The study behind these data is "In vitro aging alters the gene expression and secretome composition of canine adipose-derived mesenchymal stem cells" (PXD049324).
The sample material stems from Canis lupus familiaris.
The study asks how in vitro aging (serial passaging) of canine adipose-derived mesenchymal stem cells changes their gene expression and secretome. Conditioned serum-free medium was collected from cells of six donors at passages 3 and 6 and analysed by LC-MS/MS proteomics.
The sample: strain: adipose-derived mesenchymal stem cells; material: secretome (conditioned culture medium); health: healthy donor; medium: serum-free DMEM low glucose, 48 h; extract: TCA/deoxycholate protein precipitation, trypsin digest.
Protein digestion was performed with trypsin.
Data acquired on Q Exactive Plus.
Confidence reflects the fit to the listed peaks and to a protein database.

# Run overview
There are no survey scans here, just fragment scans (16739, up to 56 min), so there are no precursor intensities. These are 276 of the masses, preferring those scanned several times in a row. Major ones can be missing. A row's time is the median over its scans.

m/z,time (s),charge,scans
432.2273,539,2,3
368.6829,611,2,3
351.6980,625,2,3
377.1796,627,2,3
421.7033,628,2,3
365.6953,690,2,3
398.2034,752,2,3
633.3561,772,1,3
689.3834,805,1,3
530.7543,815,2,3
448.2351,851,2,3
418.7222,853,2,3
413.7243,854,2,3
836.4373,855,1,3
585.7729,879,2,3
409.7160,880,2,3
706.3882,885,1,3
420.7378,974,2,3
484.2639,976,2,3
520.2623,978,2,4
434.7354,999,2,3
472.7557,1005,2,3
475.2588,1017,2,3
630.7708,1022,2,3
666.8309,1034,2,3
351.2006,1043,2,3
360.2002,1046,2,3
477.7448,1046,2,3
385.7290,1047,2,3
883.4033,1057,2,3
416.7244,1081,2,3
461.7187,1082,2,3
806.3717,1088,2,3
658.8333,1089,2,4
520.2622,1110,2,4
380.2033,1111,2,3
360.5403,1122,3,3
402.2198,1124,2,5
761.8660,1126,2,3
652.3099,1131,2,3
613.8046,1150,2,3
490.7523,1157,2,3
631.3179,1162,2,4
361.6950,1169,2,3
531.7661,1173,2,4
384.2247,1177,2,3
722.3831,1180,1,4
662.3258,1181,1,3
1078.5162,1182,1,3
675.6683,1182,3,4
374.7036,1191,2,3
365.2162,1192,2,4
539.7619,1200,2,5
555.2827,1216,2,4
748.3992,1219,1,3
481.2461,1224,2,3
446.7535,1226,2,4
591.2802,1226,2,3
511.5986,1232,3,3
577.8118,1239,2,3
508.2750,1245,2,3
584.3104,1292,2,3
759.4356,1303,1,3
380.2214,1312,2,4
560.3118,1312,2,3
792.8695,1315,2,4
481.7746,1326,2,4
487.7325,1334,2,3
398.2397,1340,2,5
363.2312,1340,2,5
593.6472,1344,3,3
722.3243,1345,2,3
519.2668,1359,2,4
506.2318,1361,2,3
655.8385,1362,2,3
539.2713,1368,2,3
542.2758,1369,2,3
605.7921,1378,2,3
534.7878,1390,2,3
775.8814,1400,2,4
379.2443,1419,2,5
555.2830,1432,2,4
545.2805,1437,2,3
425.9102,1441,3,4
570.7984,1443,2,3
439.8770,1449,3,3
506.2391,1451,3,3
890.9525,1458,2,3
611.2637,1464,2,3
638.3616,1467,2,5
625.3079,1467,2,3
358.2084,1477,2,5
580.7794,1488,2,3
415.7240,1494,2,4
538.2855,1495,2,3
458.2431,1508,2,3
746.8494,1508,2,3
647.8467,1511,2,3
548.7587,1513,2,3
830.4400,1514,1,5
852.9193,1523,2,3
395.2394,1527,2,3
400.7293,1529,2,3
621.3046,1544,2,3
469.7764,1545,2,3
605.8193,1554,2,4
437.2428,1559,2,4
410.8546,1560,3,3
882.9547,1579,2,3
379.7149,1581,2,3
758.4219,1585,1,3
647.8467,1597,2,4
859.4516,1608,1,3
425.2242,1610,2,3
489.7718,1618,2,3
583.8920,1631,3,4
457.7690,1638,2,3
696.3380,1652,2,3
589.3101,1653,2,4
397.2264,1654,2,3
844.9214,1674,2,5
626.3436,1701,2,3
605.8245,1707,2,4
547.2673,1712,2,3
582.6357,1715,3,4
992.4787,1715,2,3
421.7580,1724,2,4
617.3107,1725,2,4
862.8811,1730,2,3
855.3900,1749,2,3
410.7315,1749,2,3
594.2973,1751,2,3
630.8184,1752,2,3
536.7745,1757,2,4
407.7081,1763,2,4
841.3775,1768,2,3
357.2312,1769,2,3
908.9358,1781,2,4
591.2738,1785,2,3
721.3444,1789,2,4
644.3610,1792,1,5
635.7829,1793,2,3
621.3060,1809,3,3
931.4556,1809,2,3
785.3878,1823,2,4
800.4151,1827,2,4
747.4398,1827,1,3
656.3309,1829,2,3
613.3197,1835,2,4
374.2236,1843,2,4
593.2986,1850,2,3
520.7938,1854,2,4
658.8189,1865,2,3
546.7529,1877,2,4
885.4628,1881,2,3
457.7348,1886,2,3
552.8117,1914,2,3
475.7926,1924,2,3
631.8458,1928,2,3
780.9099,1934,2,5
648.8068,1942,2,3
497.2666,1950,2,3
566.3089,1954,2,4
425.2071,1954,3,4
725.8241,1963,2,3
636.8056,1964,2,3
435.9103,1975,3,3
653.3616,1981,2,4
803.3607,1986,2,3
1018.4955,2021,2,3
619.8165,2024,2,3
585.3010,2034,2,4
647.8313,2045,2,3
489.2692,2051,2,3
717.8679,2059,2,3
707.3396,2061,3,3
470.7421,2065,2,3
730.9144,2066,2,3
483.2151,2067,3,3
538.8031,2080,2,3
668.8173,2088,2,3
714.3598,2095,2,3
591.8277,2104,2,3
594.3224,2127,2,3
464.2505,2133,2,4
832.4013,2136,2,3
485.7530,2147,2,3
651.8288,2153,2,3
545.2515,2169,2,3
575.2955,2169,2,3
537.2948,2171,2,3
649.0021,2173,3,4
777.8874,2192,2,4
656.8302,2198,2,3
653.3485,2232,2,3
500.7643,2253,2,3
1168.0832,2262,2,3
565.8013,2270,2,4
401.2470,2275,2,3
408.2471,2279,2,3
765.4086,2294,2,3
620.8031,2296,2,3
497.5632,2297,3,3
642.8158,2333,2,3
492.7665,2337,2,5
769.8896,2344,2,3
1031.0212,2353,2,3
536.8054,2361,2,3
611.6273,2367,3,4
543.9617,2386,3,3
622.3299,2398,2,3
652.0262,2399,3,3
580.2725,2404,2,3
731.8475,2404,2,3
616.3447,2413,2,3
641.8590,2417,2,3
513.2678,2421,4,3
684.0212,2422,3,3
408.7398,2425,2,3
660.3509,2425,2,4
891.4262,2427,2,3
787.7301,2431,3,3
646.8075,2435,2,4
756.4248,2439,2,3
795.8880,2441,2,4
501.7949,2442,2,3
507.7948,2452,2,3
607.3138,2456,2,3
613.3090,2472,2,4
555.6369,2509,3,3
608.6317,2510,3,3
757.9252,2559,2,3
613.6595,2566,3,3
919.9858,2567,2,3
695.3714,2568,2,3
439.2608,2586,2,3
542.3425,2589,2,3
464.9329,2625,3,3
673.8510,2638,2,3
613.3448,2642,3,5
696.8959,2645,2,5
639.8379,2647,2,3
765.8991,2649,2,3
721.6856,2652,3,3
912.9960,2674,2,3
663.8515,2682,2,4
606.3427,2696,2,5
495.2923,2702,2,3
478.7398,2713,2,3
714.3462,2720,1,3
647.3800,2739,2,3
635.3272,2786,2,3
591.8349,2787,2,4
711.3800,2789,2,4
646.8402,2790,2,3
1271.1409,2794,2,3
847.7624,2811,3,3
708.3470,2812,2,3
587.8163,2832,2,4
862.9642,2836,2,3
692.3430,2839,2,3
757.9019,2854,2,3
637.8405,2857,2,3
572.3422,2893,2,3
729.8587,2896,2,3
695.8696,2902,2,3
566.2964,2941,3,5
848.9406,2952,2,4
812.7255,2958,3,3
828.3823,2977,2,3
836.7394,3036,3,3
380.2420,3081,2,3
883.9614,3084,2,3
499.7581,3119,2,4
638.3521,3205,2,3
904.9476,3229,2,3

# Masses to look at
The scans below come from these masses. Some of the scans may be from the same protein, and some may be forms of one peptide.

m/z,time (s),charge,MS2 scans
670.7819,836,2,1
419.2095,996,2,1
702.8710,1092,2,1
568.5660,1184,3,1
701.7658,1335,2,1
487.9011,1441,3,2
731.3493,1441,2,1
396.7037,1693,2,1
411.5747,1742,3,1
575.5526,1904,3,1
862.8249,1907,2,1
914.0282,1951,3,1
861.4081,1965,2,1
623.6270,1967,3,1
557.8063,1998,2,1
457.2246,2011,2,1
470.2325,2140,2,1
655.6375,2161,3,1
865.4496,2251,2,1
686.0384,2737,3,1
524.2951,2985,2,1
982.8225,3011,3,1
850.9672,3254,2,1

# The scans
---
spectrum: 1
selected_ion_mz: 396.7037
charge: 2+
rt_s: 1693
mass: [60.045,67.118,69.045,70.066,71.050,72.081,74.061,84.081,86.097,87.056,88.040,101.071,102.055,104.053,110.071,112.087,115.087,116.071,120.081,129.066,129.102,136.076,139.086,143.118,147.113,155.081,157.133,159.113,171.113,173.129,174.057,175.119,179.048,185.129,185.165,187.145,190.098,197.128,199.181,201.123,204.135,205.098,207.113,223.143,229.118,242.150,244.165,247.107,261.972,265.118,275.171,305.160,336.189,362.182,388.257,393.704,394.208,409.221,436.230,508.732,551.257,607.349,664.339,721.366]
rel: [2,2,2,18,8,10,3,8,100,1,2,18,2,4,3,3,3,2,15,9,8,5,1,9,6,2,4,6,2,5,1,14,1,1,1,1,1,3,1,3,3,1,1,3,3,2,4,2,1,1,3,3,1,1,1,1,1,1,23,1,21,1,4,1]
Candidate: GALDGGFR
P(correct): 95%
Source protein: Chondroitin sulfate proteoglycan 4 (CSPG4, A0A8P0SVB0)
Peaks accounted for: 86.097 immonium L/I, 436.230 y(4), 551.257 y(5), 101.071 a(2), 120.081 immonium F, 175.119 y(1), 129.066 b(2), 664.339 y(6), 157.133 int. AL-CO, 201.123 int. LD-CO, 112.087 immonium R-NH3, 229.118 int. LD, 305.160 y(2)-NH3, 242.150 b(3), 88.040 immonium D, 185.129 int. AL, 205.098 int. GF, 362.182 y(3)-NH3

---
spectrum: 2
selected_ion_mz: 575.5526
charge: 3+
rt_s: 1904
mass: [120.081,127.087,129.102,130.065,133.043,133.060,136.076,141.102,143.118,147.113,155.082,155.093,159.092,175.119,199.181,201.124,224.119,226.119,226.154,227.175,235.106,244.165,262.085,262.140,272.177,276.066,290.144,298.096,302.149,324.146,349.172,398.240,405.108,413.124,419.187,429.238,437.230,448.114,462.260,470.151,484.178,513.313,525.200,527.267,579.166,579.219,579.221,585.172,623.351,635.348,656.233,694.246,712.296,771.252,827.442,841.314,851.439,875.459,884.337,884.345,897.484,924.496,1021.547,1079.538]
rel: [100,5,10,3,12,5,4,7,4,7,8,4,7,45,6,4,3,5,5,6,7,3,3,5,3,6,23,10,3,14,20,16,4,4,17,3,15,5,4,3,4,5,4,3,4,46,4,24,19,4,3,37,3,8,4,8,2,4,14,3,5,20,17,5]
Candidate: LWHC(cam)DGDFDC(cam)EDR
P(correct): 99%
Source protein: Basement membrane-specific heparan sulfate proteoglycan core protein (HSPG2, A0A8C0M575)
Peaks accounted for: 120.081 immonium F, 579.219 y(4), 175.119 y(1), 694.246 y(5), 290.144 y(2), 419.187 y(3), 437.230 b(3), 884.337 b(7), 324.146 int. WH, 133.043 immonium C(cam), 298.096 int. HC(cam), 841.314 y(6), 159.092 immonium W, 276.066 int. C(cam)D, 448.114 int. C(cam)DGD, 413.124 int. HC(cam)D, 484.178 int. WHC(cam), 405.108 int. DC(cam)E, 272.177 a(2)

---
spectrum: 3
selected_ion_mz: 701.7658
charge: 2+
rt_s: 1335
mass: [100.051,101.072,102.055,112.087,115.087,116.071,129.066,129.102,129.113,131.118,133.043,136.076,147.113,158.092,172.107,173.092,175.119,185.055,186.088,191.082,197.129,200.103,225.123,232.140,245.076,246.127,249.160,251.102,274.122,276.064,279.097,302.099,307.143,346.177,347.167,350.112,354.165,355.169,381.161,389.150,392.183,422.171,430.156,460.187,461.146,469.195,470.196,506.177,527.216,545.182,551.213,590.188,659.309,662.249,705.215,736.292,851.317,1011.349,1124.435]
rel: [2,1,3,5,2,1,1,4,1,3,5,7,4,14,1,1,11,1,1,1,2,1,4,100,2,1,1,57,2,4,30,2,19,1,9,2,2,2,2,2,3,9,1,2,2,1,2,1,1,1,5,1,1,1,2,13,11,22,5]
Candidate: DYIC(cam)DGQEDC(cam)K
P(correct): 99%
Source protein: Basement membrane-specific heparan sulfate proteoglycan core protein (HSPG2, A0A8C0M575)
Peaks accounted for: 251.102 a(2), 279.097 b(2), 1011.349 y(8), 307.143 y(2), 158.092 int. GQ-CO, 736.292 y(6), 851.317 y(7), 422.171 y(3), 136.076 immonium Y, 133.043 immonium C(cam), 1124.435 y(9), 551.213 y(4), 276.064 int. C(cam)D, 129.102 y(1)-H2O, 147.113 y(1), 102.055 immonium E, 392.183 b(3), 274.122 int. IC(cam), 461.146 int. C(cam)DGQ, 245.076 int. ED, 389.150 int. IC(cam)D, 506.177 y(8) 2+, 246.127 int. IC(cam)-CO, 101.072 immonium Q, 662.249 y(5)-NH3, 430.156 int. DGQE, 186.088 int. GQ

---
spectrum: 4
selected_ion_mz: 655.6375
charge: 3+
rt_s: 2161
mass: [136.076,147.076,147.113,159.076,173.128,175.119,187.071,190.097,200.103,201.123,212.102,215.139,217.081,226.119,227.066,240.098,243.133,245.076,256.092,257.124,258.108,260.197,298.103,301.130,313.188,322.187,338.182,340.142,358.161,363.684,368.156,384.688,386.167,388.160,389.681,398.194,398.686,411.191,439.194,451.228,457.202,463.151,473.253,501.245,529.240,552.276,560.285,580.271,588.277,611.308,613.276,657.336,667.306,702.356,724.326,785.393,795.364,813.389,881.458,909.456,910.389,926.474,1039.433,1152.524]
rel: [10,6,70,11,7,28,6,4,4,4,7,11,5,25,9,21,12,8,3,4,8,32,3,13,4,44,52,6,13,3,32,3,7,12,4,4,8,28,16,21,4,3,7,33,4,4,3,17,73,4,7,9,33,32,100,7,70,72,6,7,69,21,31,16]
Candidate: SIHYSPQLEDAGSEEFR
P(correct): 99%
Source protein: Basement membrane-specific heparan sulfate proteoglycan core protein (HSPG2, A0A8C0M575)
Peaks accounted for: 724.326 y(6), 588.277 b(5), 813.389 b(7), 795.364 y(7), 910.389 y(8), 338.182 b(3), 322.187 y(2), 667.306 y(5), 501.245 b(4), 1039.433 y(9), 175.119 y(1), 226.119 y(3) 2+, 926.474 b(8), 451.228 y(3), 580.271 y(4), 1152.524 y(10), 301.130 int. HY, 358.161 int. LED, 243.133 int. LE, 388.160 int. HYS, 215.139 int. LE-CO, 159.076 int. DA-CO, 136.076 immonium Y, 227.066 int. ED-H2O, 398.686 b(7)-NH3 2+, 245.076 int. ED, 173.128 a(2), 785.393 a(7), 473.253 a(4), 187.071 int. DA, 217.081 int. SE, 398.194 b(7)-H2O 2+, 201.123 b(2), 560.285 a(5)

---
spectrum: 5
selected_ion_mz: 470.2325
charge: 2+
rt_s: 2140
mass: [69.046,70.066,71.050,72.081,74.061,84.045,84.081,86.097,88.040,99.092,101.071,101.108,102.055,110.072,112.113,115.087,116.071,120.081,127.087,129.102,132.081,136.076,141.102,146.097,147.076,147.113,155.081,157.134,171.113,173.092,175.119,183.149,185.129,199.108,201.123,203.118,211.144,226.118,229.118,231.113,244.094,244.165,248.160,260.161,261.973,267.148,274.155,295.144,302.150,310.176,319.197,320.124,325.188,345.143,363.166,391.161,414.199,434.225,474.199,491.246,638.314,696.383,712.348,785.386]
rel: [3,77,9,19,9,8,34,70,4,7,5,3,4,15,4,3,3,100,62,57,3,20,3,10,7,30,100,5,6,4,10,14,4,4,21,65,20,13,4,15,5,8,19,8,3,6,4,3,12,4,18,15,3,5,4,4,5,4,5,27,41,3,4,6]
Candidate: (+26)-AGFFGDATK
P(correct): 85%
Source protein: Basement membrane-specific heparan sulfate proteoglycan core protein (HSPG2, A0A8C0M575)
Peaks accounted for: 120.081 immonium F, 155.081 b(2), 70.066 a(1), 127.087 a(2), 129.102 y(1)-H2O, 638.314 y(6), 84.081 immonium K-NH3, 147.113 y(1), 491.246 y(5), 248.160 y(2), 319.197 y(3), 320.124 int. FGD, 302.150 b(3), 74.061 immonium T, 267.148 int. FF-CO, 785.386 y(7), 244.094 int. GDA, 345.143 int. GDAT, 391.161 int. FGDA, 434.225 y(4), 173.092 int. AT, 274.155 a(3), 88.040 immonium D, 101.108 immonium K, 295.144 int. FF

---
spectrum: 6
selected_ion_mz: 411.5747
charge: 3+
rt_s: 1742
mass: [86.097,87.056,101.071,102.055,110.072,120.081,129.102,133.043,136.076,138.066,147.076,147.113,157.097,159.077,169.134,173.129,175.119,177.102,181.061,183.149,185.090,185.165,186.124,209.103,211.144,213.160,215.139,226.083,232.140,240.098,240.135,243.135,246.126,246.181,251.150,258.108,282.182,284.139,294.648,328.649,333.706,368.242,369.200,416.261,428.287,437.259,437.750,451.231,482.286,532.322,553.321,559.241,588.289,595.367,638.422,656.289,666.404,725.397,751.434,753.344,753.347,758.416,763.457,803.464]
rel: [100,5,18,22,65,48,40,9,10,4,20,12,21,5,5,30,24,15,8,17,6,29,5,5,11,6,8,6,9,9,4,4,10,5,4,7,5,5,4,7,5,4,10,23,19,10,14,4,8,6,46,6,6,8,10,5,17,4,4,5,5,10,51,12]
Candidate: VLEQPLHGALR
P(correct): 99%
Source protein: Chondroitin sulfate proteoglycan 4 (CSPG4, A0A8P0SVB0)
Peaks accounted for: 86.097 immonium L/I, 110.072 immonium H, 763.457 y(7), 553.321 y(5), 185.165 a(2), 175.119 y(1), 416.261 y(4), 102.055 immonium E, 101.071 immonium Q, 183.149 int. PL-CO, 666.404 y(6), 211.144 int. PL, 240.098 int. EQ-H2O, 215.139 int. LE-CO, 258.108 int. EQ, 213.160 b(2), 333.706 y(6) 2+, 243.135 int. LE, 251.150 int. LH
Probably mixed in: QDEEKPLHALLHGR (4+), giving 232.140 y(2), 369.200 y(3), 482.286 y(4), 595.367 y(5), 803.464 y(7)

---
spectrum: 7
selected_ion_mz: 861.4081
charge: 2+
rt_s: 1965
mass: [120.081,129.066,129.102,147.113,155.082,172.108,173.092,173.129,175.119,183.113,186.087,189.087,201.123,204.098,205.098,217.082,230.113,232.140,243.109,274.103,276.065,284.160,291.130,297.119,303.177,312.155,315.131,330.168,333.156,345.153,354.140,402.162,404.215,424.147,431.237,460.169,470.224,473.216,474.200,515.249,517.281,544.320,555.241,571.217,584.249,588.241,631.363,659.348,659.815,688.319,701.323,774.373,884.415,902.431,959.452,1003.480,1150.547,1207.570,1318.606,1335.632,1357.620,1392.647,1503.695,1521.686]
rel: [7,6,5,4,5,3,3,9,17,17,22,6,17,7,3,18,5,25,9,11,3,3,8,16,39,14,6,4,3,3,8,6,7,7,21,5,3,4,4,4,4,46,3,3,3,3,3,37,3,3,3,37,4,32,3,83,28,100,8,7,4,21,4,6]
Candidate: LSEGQGFTQDDLQAGR
P(correct): 99%
Source protein: Chondroitin sulfate proteoglycan 4 (CSPG4, A0A8P0SVB0)
Peaks accounted for: 1207.570 y(11), 1003.480 y(9), 544.320 y(5), 303.177 y(3), 659.348 y(6), 774.373 y(7), 902.431 y(8), 1150.547 y(10), 232.140 y(2), 186.087 int. GQ, 1392.647 y(13), 431.237 y(4), 217.082 int. SE, 183.113 b(2)-H2O, 175.119 y(1), 201.123 b(2), 297.119 int. EGQ-H2O, 312.155 b(3)-H2O, 274.103 int. SEG, 173.129 a(2), 243.109 int. GQG, 1318.606 y(12)-NH3, 120.081 immonium F, 1335.632 y(12), 402.162 int. SEGQ, 189.087 int. SE-CO, 315.131 int. EGQ, 129.066 int. AG, 1521.686 y(14), 230.113 int. TQ, 460.169 int. TQDD, 330.168 b(3), 515.249 b(5), 1503.695 y(14)-H2O, 884.415 y(8)-H2O, 205.098 int. GF, 333.156 int. QGF, 701.323 b(7)-H2O, 555.241 b(6)-NH3, 688.319 y(13)-NH3 2+

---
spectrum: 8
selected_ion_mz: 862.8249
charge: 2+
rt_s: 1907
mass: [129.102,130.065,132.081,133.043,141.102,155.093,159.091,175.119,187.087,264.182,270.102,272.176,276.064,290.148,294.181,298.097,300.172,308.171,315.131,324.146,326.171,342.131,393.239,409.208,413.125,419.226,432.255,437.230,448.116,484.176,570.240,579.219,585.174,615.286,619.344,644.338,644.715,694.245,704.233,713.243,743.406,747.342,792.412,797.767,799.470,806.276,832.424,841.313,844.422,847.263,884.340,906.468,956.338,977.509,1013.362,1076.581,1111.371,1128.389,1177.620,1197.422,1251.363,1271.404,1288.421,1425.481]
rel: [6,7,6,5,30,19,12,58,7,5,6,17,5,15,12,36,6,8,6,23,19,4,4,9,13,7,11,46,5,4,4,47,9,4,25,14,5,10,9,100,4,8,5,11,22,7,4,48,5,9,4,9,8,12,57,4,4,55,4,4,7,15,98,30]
Same neutral mass as scan 2, at another charge and at about the same time. Shared peaks include scan 2's b(3), b(7), y(1), y(2), y(4), y(5) and y(6).
Candidate: LWHC(cam)DGDFDC(cam)EDR
P(correct): 99%
Source protein: Basement membrane-specific heparan sulfate proteoglycan core protein (HSPG2, A0A8C0M575)
Peaks accounted for: 713.243 y(11) 2+, 1288.421 y(10), 175.119 y(1), 1013.362 y(8), 1128.389 y(9), 841.313 y(6), 579.219 y(4), 437.230 b(3), 298.097 int. HC(cam), 1425.481 y(11), 324.146 int. WH, 272.176 a(2), 1271.404 y(10)-NH3, 290.148 y(2), 413.125 int. HC(cam)D, 159.091 immonium W, 797.767 y(12)-NH3 2+, 694.245 y(5), 704.233 y(11)-H2O 2+, 956.338 y(7), 806.276 y(12) 2+, 270.102 int. HC(cam)-CO, 300.172 b(2), 276.064 int. C(cam)D, 644.715 y(10) 2+, 448.116 int. C(cam)DGD, 133.043 immonium C(cam), 1111.371 y(9)-NH3, 484.176 int. WHC(cam), 884.340 b(7)

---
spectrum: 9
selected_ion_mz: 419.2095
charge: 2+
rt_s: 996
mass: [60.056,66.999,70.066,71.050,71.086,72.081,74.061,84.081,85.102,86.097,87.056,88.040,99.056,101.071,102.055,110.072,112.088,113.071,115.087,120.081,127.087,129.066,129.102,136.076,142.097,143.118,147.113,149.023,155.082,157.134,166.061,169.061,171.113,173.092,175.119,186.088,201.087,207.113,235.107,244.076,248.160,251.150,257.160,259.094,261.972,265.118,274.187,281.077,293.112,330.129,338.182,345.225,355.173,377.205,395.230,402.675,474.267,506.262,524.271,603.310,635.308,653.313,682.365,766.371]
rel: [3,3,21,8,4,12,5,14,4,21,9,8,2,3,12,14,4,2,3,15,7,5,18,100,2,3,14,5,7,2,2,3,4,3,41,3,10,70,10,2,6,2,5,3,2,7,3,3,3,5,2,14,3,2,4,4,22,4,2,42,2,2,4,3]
Candidate: AYEEAVR
P(correct): 99%
Source protein: Adenosine deaminase (ADA, A0A8C0TMC4)
Peaks accounted for: 136.076 immonium Y, 207.113 a(2), 603.310 y(5), 175.119 y(1), 474.267 y(4), 345.225 y(3), 102.055 immonium E, 72.081 immonium V, 235.107 b(2), 201.087 int. EA, 265.118 int. YE-CO, 257.160 y(2)-NH3, 330.129 int. EEA, 171.113 int. AV, 112.088 immonium R-NH3, 274.187 y(2), 766.371 y(6), 259.094 int. EE, 293.112 int. YE, 143.118 int. AV-CO, 173.092 int. EA-CO

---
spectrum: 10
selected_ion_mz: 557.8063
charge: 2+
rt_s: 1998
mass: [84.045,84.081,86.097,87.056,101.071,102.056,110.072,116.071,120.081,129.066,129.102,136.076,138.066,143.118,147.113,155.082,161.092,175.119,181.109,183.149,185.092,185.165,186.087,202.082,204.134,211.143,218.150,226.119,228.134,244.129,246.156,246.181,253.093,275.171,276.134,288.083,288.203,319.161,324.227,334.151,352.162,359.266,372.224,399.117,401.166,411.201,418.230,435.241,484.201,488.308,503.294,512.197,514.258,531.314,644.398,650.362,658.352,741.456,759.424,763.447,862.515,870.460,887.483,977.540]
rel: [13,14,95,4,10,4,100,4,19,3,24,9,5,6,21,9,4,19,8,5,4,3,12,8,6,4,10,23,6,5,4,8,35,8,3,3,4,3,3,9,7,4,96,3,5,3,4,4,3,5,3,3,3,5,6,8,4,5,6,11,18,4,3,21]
Candidate: HDVLFQVTR
P(correct): 99%
Source protein: Chondroitin sulfate proteoglycan 4 (CSPG4, A0A8P0SVB0)
Peaks accounted for: 110.072 immonium H, 86.097 immonium L/I, 253.093 b(2), 977.540 y(8), 175.119 y(1), 120.081 immonium F, 862.515 y(7), 84.045 immonium Q-NH3, 763.447 y(6), 101.071 immonium Q, 334.151 b(3)-H2O, 650.362 y(5), 352.162 b(3), 228.134 int. QV, 276.134 int. FQ, 503.294 y(4)

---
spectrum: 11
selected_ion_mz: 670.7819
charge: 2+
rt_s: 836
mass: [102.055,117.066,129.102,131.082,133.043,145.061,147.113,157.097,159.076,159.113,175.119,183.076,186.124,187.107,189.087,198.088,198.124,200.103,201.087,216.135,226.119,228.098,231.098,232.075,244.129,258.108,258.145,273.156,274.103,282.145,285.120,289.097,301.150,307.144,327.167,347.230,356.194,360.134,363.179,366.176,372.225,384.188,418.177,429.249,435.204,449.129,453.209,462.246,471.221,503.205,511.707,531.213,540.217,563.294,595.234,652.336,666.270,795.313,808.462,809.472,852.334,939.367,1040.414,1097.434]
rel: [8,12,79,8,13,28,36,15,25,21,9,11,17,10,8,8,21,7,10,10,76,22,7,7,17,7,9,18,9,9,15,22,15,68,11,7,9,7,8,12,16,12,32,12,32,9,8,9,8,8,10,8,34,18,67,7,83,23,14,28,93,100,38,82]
Candidate: GSVGTSGEAC(cam)QC(cam)K
P(correct): 99%
Source protein: Basement membrane-specific heparan sulfate proteoglycan core protein (HSPG2, A0A8C0M575)
Peaks accounted for: 939.367 y(8), 852.334 y(7), 666.270 y(5), 1097.434 y(10), 129.102 y(1)-H2O, 226.119 b(3)-H2O, 307.144 y(2), 595.234 y(4), 1040.414 y(9), 147.113 y(1), 540.217 y(10)-H2O 2+, 418.177 y(3)-NH3, 435.204 y(3), 145.061 b(2), 159.076 int. GT, 795.313 y(6), 289.097 int. C(cam)Q, 159.113 int. SV-CO, 273.156 a(4), 244.129 b(3), 301.150 b(4), 157.097 int. VG, 133.043 immonium C(cam), 117.066 a(2), 384.188 b(5)-H2O, 183.076 int. EA-H2O, 187.107 int. SV, 511.707 y(9)-H2O 2+, 201.087 int. EA, 216.135 a(3), 274.103 int. SGE, 449.129 int. C(cam)QC(cam), 258.145 int. VGT, 102.055 immonium E, 131.082 int. GT-CO, 189.087 int. TS, 471.221 b(6)-H2O, 232.075 int. AC(cam), 360.134 int. AC(cam)Q, 258.108 int. GEA

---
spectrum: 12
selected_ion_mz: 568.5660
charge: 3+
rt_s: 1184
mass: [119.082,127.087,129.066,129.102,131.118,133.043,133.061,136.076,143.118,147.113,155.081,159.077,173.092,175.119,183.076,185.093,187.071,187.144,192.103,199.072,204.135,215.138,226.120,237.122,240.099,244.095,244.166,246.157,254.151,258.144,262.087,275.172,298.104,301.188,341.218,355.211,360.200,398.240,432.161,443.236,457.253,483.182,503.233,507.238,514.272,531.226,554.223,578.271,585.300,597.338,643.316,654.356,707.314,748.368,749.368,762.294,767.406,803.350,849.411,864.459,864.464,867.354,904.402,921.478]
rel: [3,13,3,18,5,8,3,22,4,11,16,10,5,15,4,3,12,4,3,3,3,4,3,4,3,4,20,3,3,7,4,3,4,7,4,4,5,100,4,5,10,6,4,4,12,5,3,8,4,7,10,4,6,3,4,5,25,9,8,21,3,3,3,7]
Candidate: EADQGAYTC(cam)EAM(ox)NAR with an M+1 precursor
P(correct): 98%
Source protein: Basement membrane-specific heparan sulfate proteoglycan core protein (HSPG2, A0A8C0M575)
Peaks accounted for: 136.076 immonium Y, 175.119 y(1), 514.272 y(5)-CH4SO, 643.316 y(6)-CH4SO, 803.350 y(7)-CH4SO, 133.043 immonium C(cam), 578.271 y(5), 707.314 y(6), 483.182 b(5)-H2O, 443.236 y(4)-CH4SO, 360.200 y(3), 173.092 a(2), 183.076 b(2)-H2O, 298.104 b(3)-H2O, 507.238 y(4), 246.157 y(2), 554.223 b(6)-H2O, 904.402 y(8)-CH4SO, 867.354 y(7)

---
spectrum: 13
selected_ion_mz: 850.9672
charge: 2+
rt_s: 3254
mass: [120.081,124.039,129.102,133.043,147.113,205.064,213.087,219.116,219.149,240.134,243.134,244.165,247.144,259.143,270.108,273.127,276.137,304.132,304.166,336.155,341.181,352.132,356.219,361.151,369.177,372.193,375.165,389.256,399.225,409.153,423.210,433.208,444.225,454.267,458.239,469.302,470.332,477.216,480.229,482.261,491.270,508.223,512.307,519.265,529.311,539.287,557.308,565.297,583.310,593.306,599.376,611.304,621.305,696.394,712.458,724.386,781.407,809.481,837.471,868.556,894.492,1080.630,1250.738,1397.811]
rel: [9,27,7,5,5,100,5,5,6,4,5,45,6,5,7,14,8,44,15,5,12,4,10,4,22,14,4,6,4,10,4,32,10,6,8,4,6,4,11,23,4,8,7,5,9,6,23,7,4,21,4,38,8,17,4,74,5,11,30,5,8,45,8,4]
Candidate: GM(ox)VFGIPDGVLELIPK
P(correct): 99%
Source protein: Basement membrane-specific heparan sulfate proteoglycan core protein (HSPG2, A0A8C0M575)
Peaks accounted for: 205.064 b(2), 244.165 y(2), 1080.630 y(10), 304.132 b(3), 611.304 int. PDGVLE, 557.308 b(6)-CH4SO, 482.261 int. PDGVL, 369.177 int. PDGV, 304.166 int. VFG, 480.229 a(5), 444.225 b(5)-CH4SO, 356.219 int. LEL, 120.081 immonium F, 508.223 b(5), 276.137 a(3), 1250.738 y(12), 621.305 b(6), 129.102 y(1)-H2O, 270.108 int. PDG, 470.332 y(4), 147.113 y(1), 868.556 y(8), 712.458 y(6), 1397.811 y(13), 240.134 b(3)-CH4SO, 599.376 y(5), 469.302 int. LELI, 399.225 int. GVLE

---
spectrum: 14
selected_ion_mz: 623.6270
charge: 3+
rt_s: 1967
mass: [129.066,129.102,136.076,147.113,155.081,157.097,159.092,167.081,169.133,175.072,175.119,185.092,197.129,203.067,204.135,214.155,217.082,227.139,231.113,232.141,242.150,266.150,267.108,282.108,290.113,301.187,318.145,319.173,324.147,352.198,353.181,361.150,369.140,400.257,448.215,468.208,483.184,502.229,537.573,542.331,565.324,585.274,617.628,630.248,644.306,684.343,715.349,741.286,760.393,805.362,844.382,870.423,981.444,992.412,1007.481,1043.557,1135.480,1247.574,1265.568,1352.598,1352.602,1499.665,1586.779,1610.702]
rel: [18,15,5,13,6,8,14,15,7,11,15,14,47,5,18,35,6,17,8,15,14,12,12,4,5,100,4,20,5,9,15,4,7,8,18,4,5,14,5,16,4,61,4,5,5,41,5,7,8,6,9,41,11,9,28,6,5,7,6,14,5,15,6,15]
Candidate: QIQFSEEHWVHESGR
P(correct): 99%
Source protein: Basement membrane-specific heparan sulfate proteoglycan core protein (HSPG2, A0A8C0M575)
Peaks accounted for: 585.274 y(5), 870.423 y(7), 684.343 y(6), 214.155 a(2), 1007.481 y(8), 319.173 y(3), 448.215 y(4), 232.141 y(2), 175.119 y(1), 353.181 b(3)-NH3, 1610.702 y(13)-NH3, 1499.665 y(12), 242.150 b(2), 159.092 immonium W, 1352.598 y(11), 267.108 int. EH, 981.444 b(8)-H2O, 352.198 b(3)-H2O, 844.382 b(7)-H2O, 1265.568 y(10), 217.082 int. SE, 805.362 y(13)-H2O 2+, 483.184 int. SEEH, 324.147 int. HW, 617.628 p-H2O 3+

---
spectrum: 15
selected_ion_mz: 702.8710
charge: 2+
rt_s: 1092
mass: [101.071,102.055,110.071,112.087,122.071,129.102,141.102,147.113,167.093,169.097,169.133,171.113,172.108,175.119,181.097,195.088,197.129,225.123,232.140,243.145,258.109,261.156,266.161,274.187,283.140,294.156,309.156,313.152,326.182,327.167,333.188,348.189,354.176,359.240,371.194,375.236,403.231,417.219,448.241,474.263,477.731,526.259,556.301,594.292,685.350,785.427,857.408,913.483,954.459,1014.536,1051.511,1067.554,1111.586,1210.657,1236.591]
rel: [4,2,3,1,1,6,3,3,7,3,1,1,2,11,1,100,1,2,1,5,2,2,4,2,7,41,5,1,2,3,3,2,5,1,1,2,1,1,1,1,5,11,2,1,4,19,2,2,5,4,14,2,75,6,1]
Candidate: GHVPTQPGTLNQR
P(correct): 99%
Source protein: Basement membrane-specific heparan sulfate proteoglycan core protein (HSPG2, A0A8C0M575)
Peaks accounted for: 195.088 b(2), 1111.586 y(10), 294.156 b(3), 785.427 y(7), 175.119 y(1), 167.093 a(2), 283.140 int. QPG, 1210.657 y(11), 309.156 int. PTQ-H2O, 266.161 a(3), 1014.536 y(9), 101.071 immonium Q, 110.071 immonium H, 327.167 int. PTQ, 913.483 y(8), 556.301 y(10) 2+, 197.129 int. VP, 448.241 y(8)-H2O 2+, 112.087 immonium R-NH3, 417.219 y(3), 169.133 int. VP-CO

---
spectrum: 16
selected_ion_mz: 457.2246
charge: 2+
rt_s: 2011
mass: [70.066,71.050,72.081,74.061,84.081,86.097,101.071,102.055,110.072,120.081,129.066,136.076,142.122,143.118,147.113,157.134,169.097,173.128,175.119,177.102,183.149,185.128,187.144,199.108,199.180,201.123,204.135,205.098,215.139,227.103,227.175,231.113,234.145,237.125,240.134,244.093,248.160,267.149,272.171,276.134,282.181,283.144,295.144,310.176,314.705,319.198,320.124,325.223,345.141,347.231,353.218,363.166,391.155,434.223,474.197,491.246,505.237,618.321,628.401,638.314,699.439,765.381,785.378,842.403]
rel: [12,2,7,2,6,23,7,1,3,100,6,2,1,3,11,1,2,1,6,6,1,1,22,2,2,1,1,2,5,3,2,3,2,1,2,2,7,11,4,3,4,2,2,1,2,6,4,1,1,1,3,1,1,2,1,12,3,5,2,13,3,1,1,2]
Compared with scan 5, this peptide measures about 26.02 Da lighter. Recurring here: that scan's y(1), y(2), y(3), y(4), y(5), y(6) and y(7). Moved by the same mass: that scan's b(2) to 129.066, b(3) to 276.134.
Candidate: AGFFGDATK
P(correct): 99%
Source protein: Basement membrane-specific heparan sulfate proteoglycan core protein (HSPG2, A0A8C0M575)
Peaks accounted for: 120.081 immonium F, 638.314 y(6), 491.246 y(5), 267.149 int. FF-CO, 147.113 y(1), 101.071 a(2), 248.160 y(2), 319.198 y(3), 177.102 int. GF-CO, 129.066 b(2), 84.081 immonium K-NH3, 320.124 int. FGD, 276.134 b(3), 74.061 immonium T, 842.403 y(8), 205.098 int. GF, 244.093 int. GDA, 295.144 int. FF, 434.223 y(4), 345.141 int. GDAT, 785.378 y(7), 237.125 y(5)-H2O 2+

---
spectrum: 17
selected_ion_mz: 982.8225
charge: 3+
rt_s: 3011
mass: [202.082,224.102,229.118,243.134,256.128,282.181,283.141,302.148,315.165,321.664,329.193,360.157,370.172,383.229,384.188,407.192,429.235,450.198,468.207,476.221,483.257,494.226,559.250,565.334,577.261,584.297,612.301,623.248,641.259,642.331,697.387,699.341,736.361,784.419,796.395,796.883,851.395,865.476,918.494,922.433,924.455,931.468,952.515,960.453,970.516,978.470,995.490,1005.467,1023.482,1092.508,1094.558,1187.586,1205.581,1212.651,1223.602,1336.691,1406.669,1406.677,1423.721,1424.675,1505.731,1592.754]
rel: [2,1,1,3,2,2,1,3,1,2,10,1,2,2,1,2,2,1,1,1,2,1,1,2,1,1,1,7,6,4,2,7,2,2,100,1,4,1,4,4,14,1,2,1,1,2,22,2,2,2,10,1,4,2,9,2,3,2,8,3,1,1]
Candidate: ATFSSM(ox)PLATSINSVSLEVAQPGPSEGPR
P(correct): 99%
Source protein: Basement membrane-specific heparan sulfate proteoglycan core protein (HSPG2, A0A8C0M575)
Peaks accounted for: 796.395 y(8), 995.490 y(10), 924.455 y(9), 1094.558 y(11), 329.193 y(3), 1223.602 b(12), 1423.721 y(14), 699.341 y(7), 623.248 b(6)-H2O, 641.259 b(6), 1205.581 b(12)-H2O, 922.433 b(9), 851.395 b(8), 243.134 int. LE, 1406.669 b(14)-H2O, 302.148 b(3)-H2O, 1424.675 b(14), 1336.691 y(13), 1023.482 b(10), 1092.508 b(11)-H2O, 1005.467 b(10)-H2O, 383.229 int. PLAT, 429.235 int. VSLE, 407.192 b(4), 321.664 y(6) 2+, 282.181 int. PLA, 978.470 y(10)-NH3, 202.082 int. NS, 1505.731 b(15)-H2O, 1592.754 b(16)-H2O, 494.226 b(5), 577.261 b(6)-CH4SO, 229.118 int. EV, 612.301 y(12) 2+, 315.165 int. SIN, 468.207 int. PGPSE, 283.141 int. QPG

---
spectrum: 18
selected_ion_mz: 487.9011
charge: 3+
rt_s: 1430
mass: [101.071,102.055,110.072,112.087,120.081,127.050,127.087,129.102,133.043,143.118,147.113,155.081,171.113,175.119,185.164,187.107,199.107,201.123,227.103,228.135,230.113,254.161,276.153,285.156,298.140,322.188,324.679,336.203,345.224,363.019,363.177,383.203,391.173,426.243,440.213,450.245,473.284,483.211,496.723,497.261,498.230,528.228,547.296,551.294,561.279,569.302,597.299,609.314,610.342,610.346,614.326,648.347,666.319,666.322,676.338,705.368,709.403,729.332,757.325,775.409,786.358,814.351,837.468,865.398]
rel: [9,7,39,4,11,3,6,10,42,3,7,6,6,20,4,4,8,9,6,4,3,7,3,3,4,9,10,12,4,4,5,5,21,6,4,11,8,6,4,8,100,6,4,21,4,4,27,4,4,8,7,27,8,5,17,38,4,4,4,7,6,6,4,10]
Candidate: RPEDVC(cam)GPTQFR
P(correct): 99%
Source protein: Basement membrane-specific heparan sulfate proteoglycan core protein (HSPG2, A0A8C0M575)
Peaks accounted for: 498.230 b(4), 133.043 immonium C(cam), 705.368 y(6), 597.299 b(5), 648.347 y(5), 551.294 y(4), 175.119 y(1), 120.081 immonium F, 450.245 y(3), 324.679 y(5) 2+, 865.398 y(7), 322.188 y(2), 101.071 immonium Q, 199.107 int. PT, 102.055 immonium E, 254.161 b(2), 127.087 int. GP-CO, 171.113 int. PT-CO, 786.358 a(7), 814.351 b(7), 155.081 int. GP, 227.103 int. PE, 383.203 b(3), 729.332 a(6), 112.087 immonium R-NH3, 569.302 a(5), 757.325 b(6), 276.153 y(4) 2+, 230.113 int. TQ

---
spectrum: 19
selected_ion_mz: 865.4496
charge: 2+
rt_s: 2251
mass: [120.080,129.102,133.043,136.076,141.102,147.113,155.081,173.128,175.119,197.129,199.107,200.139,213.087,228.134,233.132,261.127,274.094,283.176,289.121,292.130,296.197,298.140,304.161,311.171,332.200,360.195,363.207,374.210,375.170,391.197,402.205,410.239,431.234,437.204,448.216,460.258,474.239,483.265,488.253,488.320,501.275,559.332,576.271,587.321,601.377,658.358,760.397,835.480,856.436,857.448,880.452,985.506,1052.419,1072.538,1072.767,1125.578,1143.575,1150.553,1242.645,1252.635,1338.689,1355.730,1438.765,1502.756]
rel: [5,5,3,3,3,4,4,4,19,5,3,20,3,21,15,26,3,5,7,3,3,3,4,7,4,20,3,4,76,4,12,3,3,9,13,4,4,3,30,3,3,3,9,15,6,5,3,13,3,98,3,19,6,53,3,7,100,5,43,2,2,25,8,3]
Candidate: NIM(ox)LVASQPALQGSER
P(correct): 99%
Source protein: Basement membrane-specific heparan sulfate proteoglycan core protein (HSPG2, A0A8C0M575)
Peaks accounted for: 1143.575 y(11), 857.448 y(8), 375.170 b(3), 1072.538 y(10), 1242.645 y(12), 488.253 b(4), 261.127 int. IM(ox), 1355.730 y(13), 228.134 b(2), 200.139 a(2), 360.195 int. M(ox)LV, 175.119 y(1), 985.506 y(9), 587.321 b(5), 233.132 int. IM(ox)-CO, 448.216 y(4), 576.271 y(5), 1438.765 y(14)-CH4SO, 311.171 b(3)-CH4SO, 658.358 b(6), 460.258 a(4), 391.197 y(3), 304.161 y(2), 374.210 int. IM(ox)L, 410.239 int. QPAL, 1502.756 y(14), 760.397 y(7), 431.234 int. M(ox)LVA, 856.436 p-H2O 2+

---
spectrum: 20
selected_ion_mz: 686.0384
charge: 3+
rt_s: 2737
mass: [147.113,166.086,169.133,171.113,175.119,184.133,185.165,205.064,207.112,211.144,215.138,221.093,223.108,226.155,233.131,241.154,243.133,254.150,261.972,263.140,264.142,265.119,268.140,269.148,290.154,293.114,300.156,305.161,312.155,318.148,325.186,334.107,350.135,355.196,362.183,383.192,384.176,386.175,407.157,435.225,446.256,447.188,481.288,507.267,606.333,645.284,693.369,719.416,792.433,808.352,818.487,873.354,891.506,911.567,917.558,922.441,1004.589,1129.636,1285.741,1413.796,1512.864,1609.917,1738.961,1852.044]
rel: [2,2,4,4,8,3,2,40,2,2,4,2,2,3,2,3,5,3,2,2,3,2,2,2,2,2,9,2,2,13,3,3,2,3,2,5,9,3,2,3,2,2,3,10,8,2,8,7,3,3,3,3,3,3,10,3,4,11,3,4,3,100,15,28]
Candidate: GM(ox)LEPVQRPDVVLVGAGFR
P(correct): 99%
Source protein: Basement membrane-specific heparan sulfate proteoglycan core protein (HSPG2, A0A8C0M575)
Peaks accounted for: 1609.917 y(15), 205.064 b(2), 1852.044 y(17), 1738.961 y(16), 318.148 b(3), 1129.636 y(11), 507.267 y(5), 917.558 y(9), 693.369 int. PVQRPD, 175.119 y(1), 606.333 y(6), 719.416 y(7), 383.192 b(4)-CH4SO, 243.133 int. LE, 215.138 int. LE-CO, 1413.796 y(13), 481.288 int. PVQR, 1512.864 y(14), 818.487 y(8), 325.186 int. PVQ, 254.150 b(3)-CH4SO, 1285.741 y(12), 362.183 y(3)-NH3, 305.161 y(2)-NH3, 290.154 a(3), 447.188 b(4), 312.155 int. PDV

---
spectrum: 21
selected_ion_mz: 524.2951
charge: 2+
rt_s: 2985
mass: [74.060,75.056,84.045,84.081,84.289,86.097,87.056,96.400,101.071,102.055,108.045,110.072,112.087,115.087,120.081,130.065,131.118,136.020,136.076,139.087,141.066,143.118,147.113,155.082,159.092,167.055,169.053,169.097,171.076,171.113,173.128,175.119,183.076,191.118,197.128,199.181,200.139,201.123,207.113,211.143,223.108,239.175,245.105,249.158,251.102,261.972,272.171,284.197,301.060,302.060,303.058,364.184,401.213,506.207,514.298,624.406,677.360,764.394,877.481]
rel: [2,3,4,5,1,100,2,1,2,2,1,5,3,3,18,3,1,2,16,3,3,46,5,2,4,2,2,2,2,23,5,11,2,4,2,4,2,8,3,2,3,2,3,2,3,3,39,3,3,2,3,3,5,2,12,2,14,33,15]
Candidate: GILSYLEPR
P(correct): 99%
Source protein: Chondroitin sulfate proteoglycan 4 (CSPG4, A0A8P0SVB0)
Peaks accounted for: 86.097 immonium L/I, 143.118 a(2), 272.171 y(2), 764.394 y(6), 171.113 b(2), 136.076 immonium Y, 877.481 y(7), 677.360 y(5), 514.298 y(4), 175.119 y(1), 201.123 int. LS, 401.213 y(3), 173.128 int. LS-CO, 84.045 immonium E-H2O, 251.102 int. SY, 223.108 int. SY-CO, 284.197 b(3), 364.184 int. LSY, 112.087 immonium R-NH3, 102.055 immonium E

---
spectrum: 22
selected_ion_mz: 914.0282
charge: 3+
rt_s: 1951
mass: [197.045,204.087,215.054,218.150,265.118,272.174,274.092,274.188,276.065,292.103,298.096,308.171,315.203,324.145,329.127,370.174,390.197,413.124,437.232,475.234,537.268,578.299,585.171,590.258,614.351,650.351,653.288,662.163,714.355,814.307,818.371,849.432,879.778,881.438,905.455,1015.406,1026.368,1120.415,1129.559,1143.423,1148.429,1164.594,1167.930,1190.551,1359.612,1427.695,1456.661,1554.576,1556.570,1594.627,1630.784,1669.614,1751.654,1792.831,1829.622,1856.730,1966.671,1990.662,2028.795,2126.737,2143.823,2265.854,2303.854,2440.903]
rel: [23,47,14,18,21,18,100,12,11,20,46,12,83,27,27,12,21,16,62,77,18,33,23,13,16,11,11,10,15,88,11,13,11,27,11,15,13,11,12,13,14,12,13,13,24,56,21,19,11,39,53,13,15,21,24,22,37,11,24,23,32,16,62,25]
Compared with scan 2, this peptide measures about 1015.43 Da heavier. The peaks in common include scan 2's b(3). Moved by the same mass: that scan's y(1) to 1190.551 (y(10) here), y(4) to 1594.627 (y(13) here), y(6) to 1856.730 (y(15) here).
Candidate: LWHC(cam)DGDFDC(cam)EDRTDEVDC(cam)PAK
P(correct): 99%
Source protein: Basement membrane-specific heparan sulfate proteoglycan core protein (HSPG2, A0A8C0M575)
Peaks accounted for: 814.307 y(20) 3+, 315.203 y(3), 475.234 y(4), 2303.854 y(19), 437.232 b(3), 1594.627 y(13), 2143.823 y(18), 329.127 int. C(cam)PA, 2440.903 y(20), 2028.795 y(17), 1856.730 y(15), 272.174 a(2), 218.150 y(2), 2265.854 b(18), 413.124 int. HC(cam)D, 1026.368 b(16) 2+, 1143.423 y(19)-H2O 2+, 590.258 y(5), 1190.551 y(10), 818.371 y(7), 653.288 y(11) 2+

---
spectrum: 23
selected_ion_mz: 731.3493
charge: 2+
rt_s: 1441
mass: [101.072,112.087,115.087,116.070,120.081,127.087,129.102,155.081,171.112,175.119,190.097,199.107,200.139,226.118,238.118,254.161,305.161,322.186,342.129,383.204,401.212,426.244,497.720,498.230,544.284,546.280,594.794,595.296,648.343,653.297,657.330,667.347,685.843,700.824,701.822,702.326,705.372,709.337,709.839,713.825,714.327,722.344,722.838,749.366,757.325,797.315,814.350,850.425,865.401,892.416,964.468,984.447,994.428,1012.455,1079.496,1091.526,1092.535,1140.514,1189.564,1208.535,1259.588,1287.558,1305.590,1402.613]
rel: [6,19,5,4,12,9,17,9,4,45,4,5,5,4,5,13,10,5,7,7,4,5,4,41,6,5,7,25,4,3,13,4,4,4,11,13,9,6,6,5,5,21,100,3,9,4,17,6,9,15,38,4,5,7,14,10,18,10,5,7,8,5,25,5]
The same neutral mass as scan 18, at another charge and at about the same time. The peaks in common include scan 18's b(4), b(6), b(7), y(1), y(2), y(5), y(6) and y(7).
Candidate: RPEDVC(cam)GPTQFR
P(correct): 99%
Source protein: Basement membrane-specific heparan sulfate proteoglycan core protein (HSPG2, A0A8C0M575)
Peaks accounted for: 722.838 p-NH3 2+, 175.119 y(1), 498.230 b(4), 964.468 y(8), 1305.590 y(11), 722.344 p-H2O 2+, 112.087 immonium R-NH3, 814.350 b(7), 1079.496 y(9), 254.161 b(2), 120.081 immonium F, 305.161 y(2)-NH3, 1140.514 b(10), 705.372 y(6), 865.401 y(7), 127.087 int. GP-CO, 757.325 b(6), 155.081 int. GP, 383.204 b(3), 1012.455 b(9), 1208.535 y(10), 342.129 int. PED, 101.072 immonium Q, 199.107 int. PT, 994.428 b(9)-H2O, 322.186 y(2), 648.343 y(5), 797.315 b(7)-NH3, 497.720 b(9)-H2O 2+, 171.112 int. PT-CO, 653.297 y(11) 2+

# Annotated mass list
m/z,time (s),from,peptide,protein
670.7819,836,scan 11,GSVGTSGEAC(cam)QC(cam)K,HSPG2
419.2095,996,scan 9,AYEEAVR,ADA
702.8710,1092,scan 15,GHVPTQPGTLNQR,HSPG2
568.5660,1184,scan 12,EADQGAYTC(cam)EAM(ox)NAR with an M+1 precursor,HSPG2
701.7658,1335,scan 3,DYIC(cam)DGQEDC(cam)K,HSPG2
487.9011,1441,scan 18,RPEDVC(cam)GPTQFR,HSPG2
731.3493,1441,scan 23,RPEDVC(cam)GPTQFR,HSPG2
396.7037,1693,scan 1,GALDGGFR,CSPG4
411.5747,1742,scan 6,VLEQPLHGALR,CSPG4
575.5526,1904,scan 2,LWHC(cam)DGDFDC(cam)EDR,HSPG2
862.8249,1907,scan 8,LWHC(cam)DGDFDC(cam)EDR,HSPG2
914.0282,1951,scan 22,LWHC(cam)DGDFDC(cam)EDRTDEVDC(cam)PAK,HSPG2
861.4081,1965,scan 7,LSEGQGFTQDDLQAGR,CSPG4
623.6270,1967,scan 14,QIQFSEEHWVHESGR,HSPG2
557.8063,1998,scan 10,HDVLFQVTR,CSPG4
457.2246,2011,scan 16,AGFFGDATK,HSPG2
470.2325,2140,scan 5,(+26)-AGFFGDATK,HSPG2
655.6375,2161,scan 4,SIHYSPQLEDAGSEEFR,HSPG2
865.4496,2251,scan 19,NIM(ox)LVASQPALQGSER,HSPG2
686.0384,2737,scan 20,GM(ox)LEPVQRPDVVLVGAGFR,HSPG2
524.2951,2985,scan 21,GILSYLEPR,CSPG4
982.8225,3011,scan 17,ATFSSM(ox)PLATSINSVSLEVAQPGPSEGPR,HSPG2
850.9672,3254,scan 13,GM(ox)VFGIPDGVLELIPK,HSPG2

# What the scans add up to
- Scans 1, 6, 7, 10 and 21: 5 peptides of Chondroitin sulfate proteoglycan 4 (CSPG4, A0A8P0SVB0). These scans cover residues 326-334, 857-872, 1413-1423, 1566-1573 and 1761-1769 of its 2353 residues.
- Scans 2, 3, 4, 5, 8, 11, 12, 13, 14, 15, 16, 17, 18, 19, 20, 22 and 23: 14 peptides of Basement membrane-specific heparan sulfate proteoglycan core protein (HSPG2, A0A8C0M575). These scans cover residues 13-29, 223-233, 263-296, 393-423, 547-565, 570-597, 719-727, 805-817, 1363-1378 and 1417-1445 of its 4392 residues.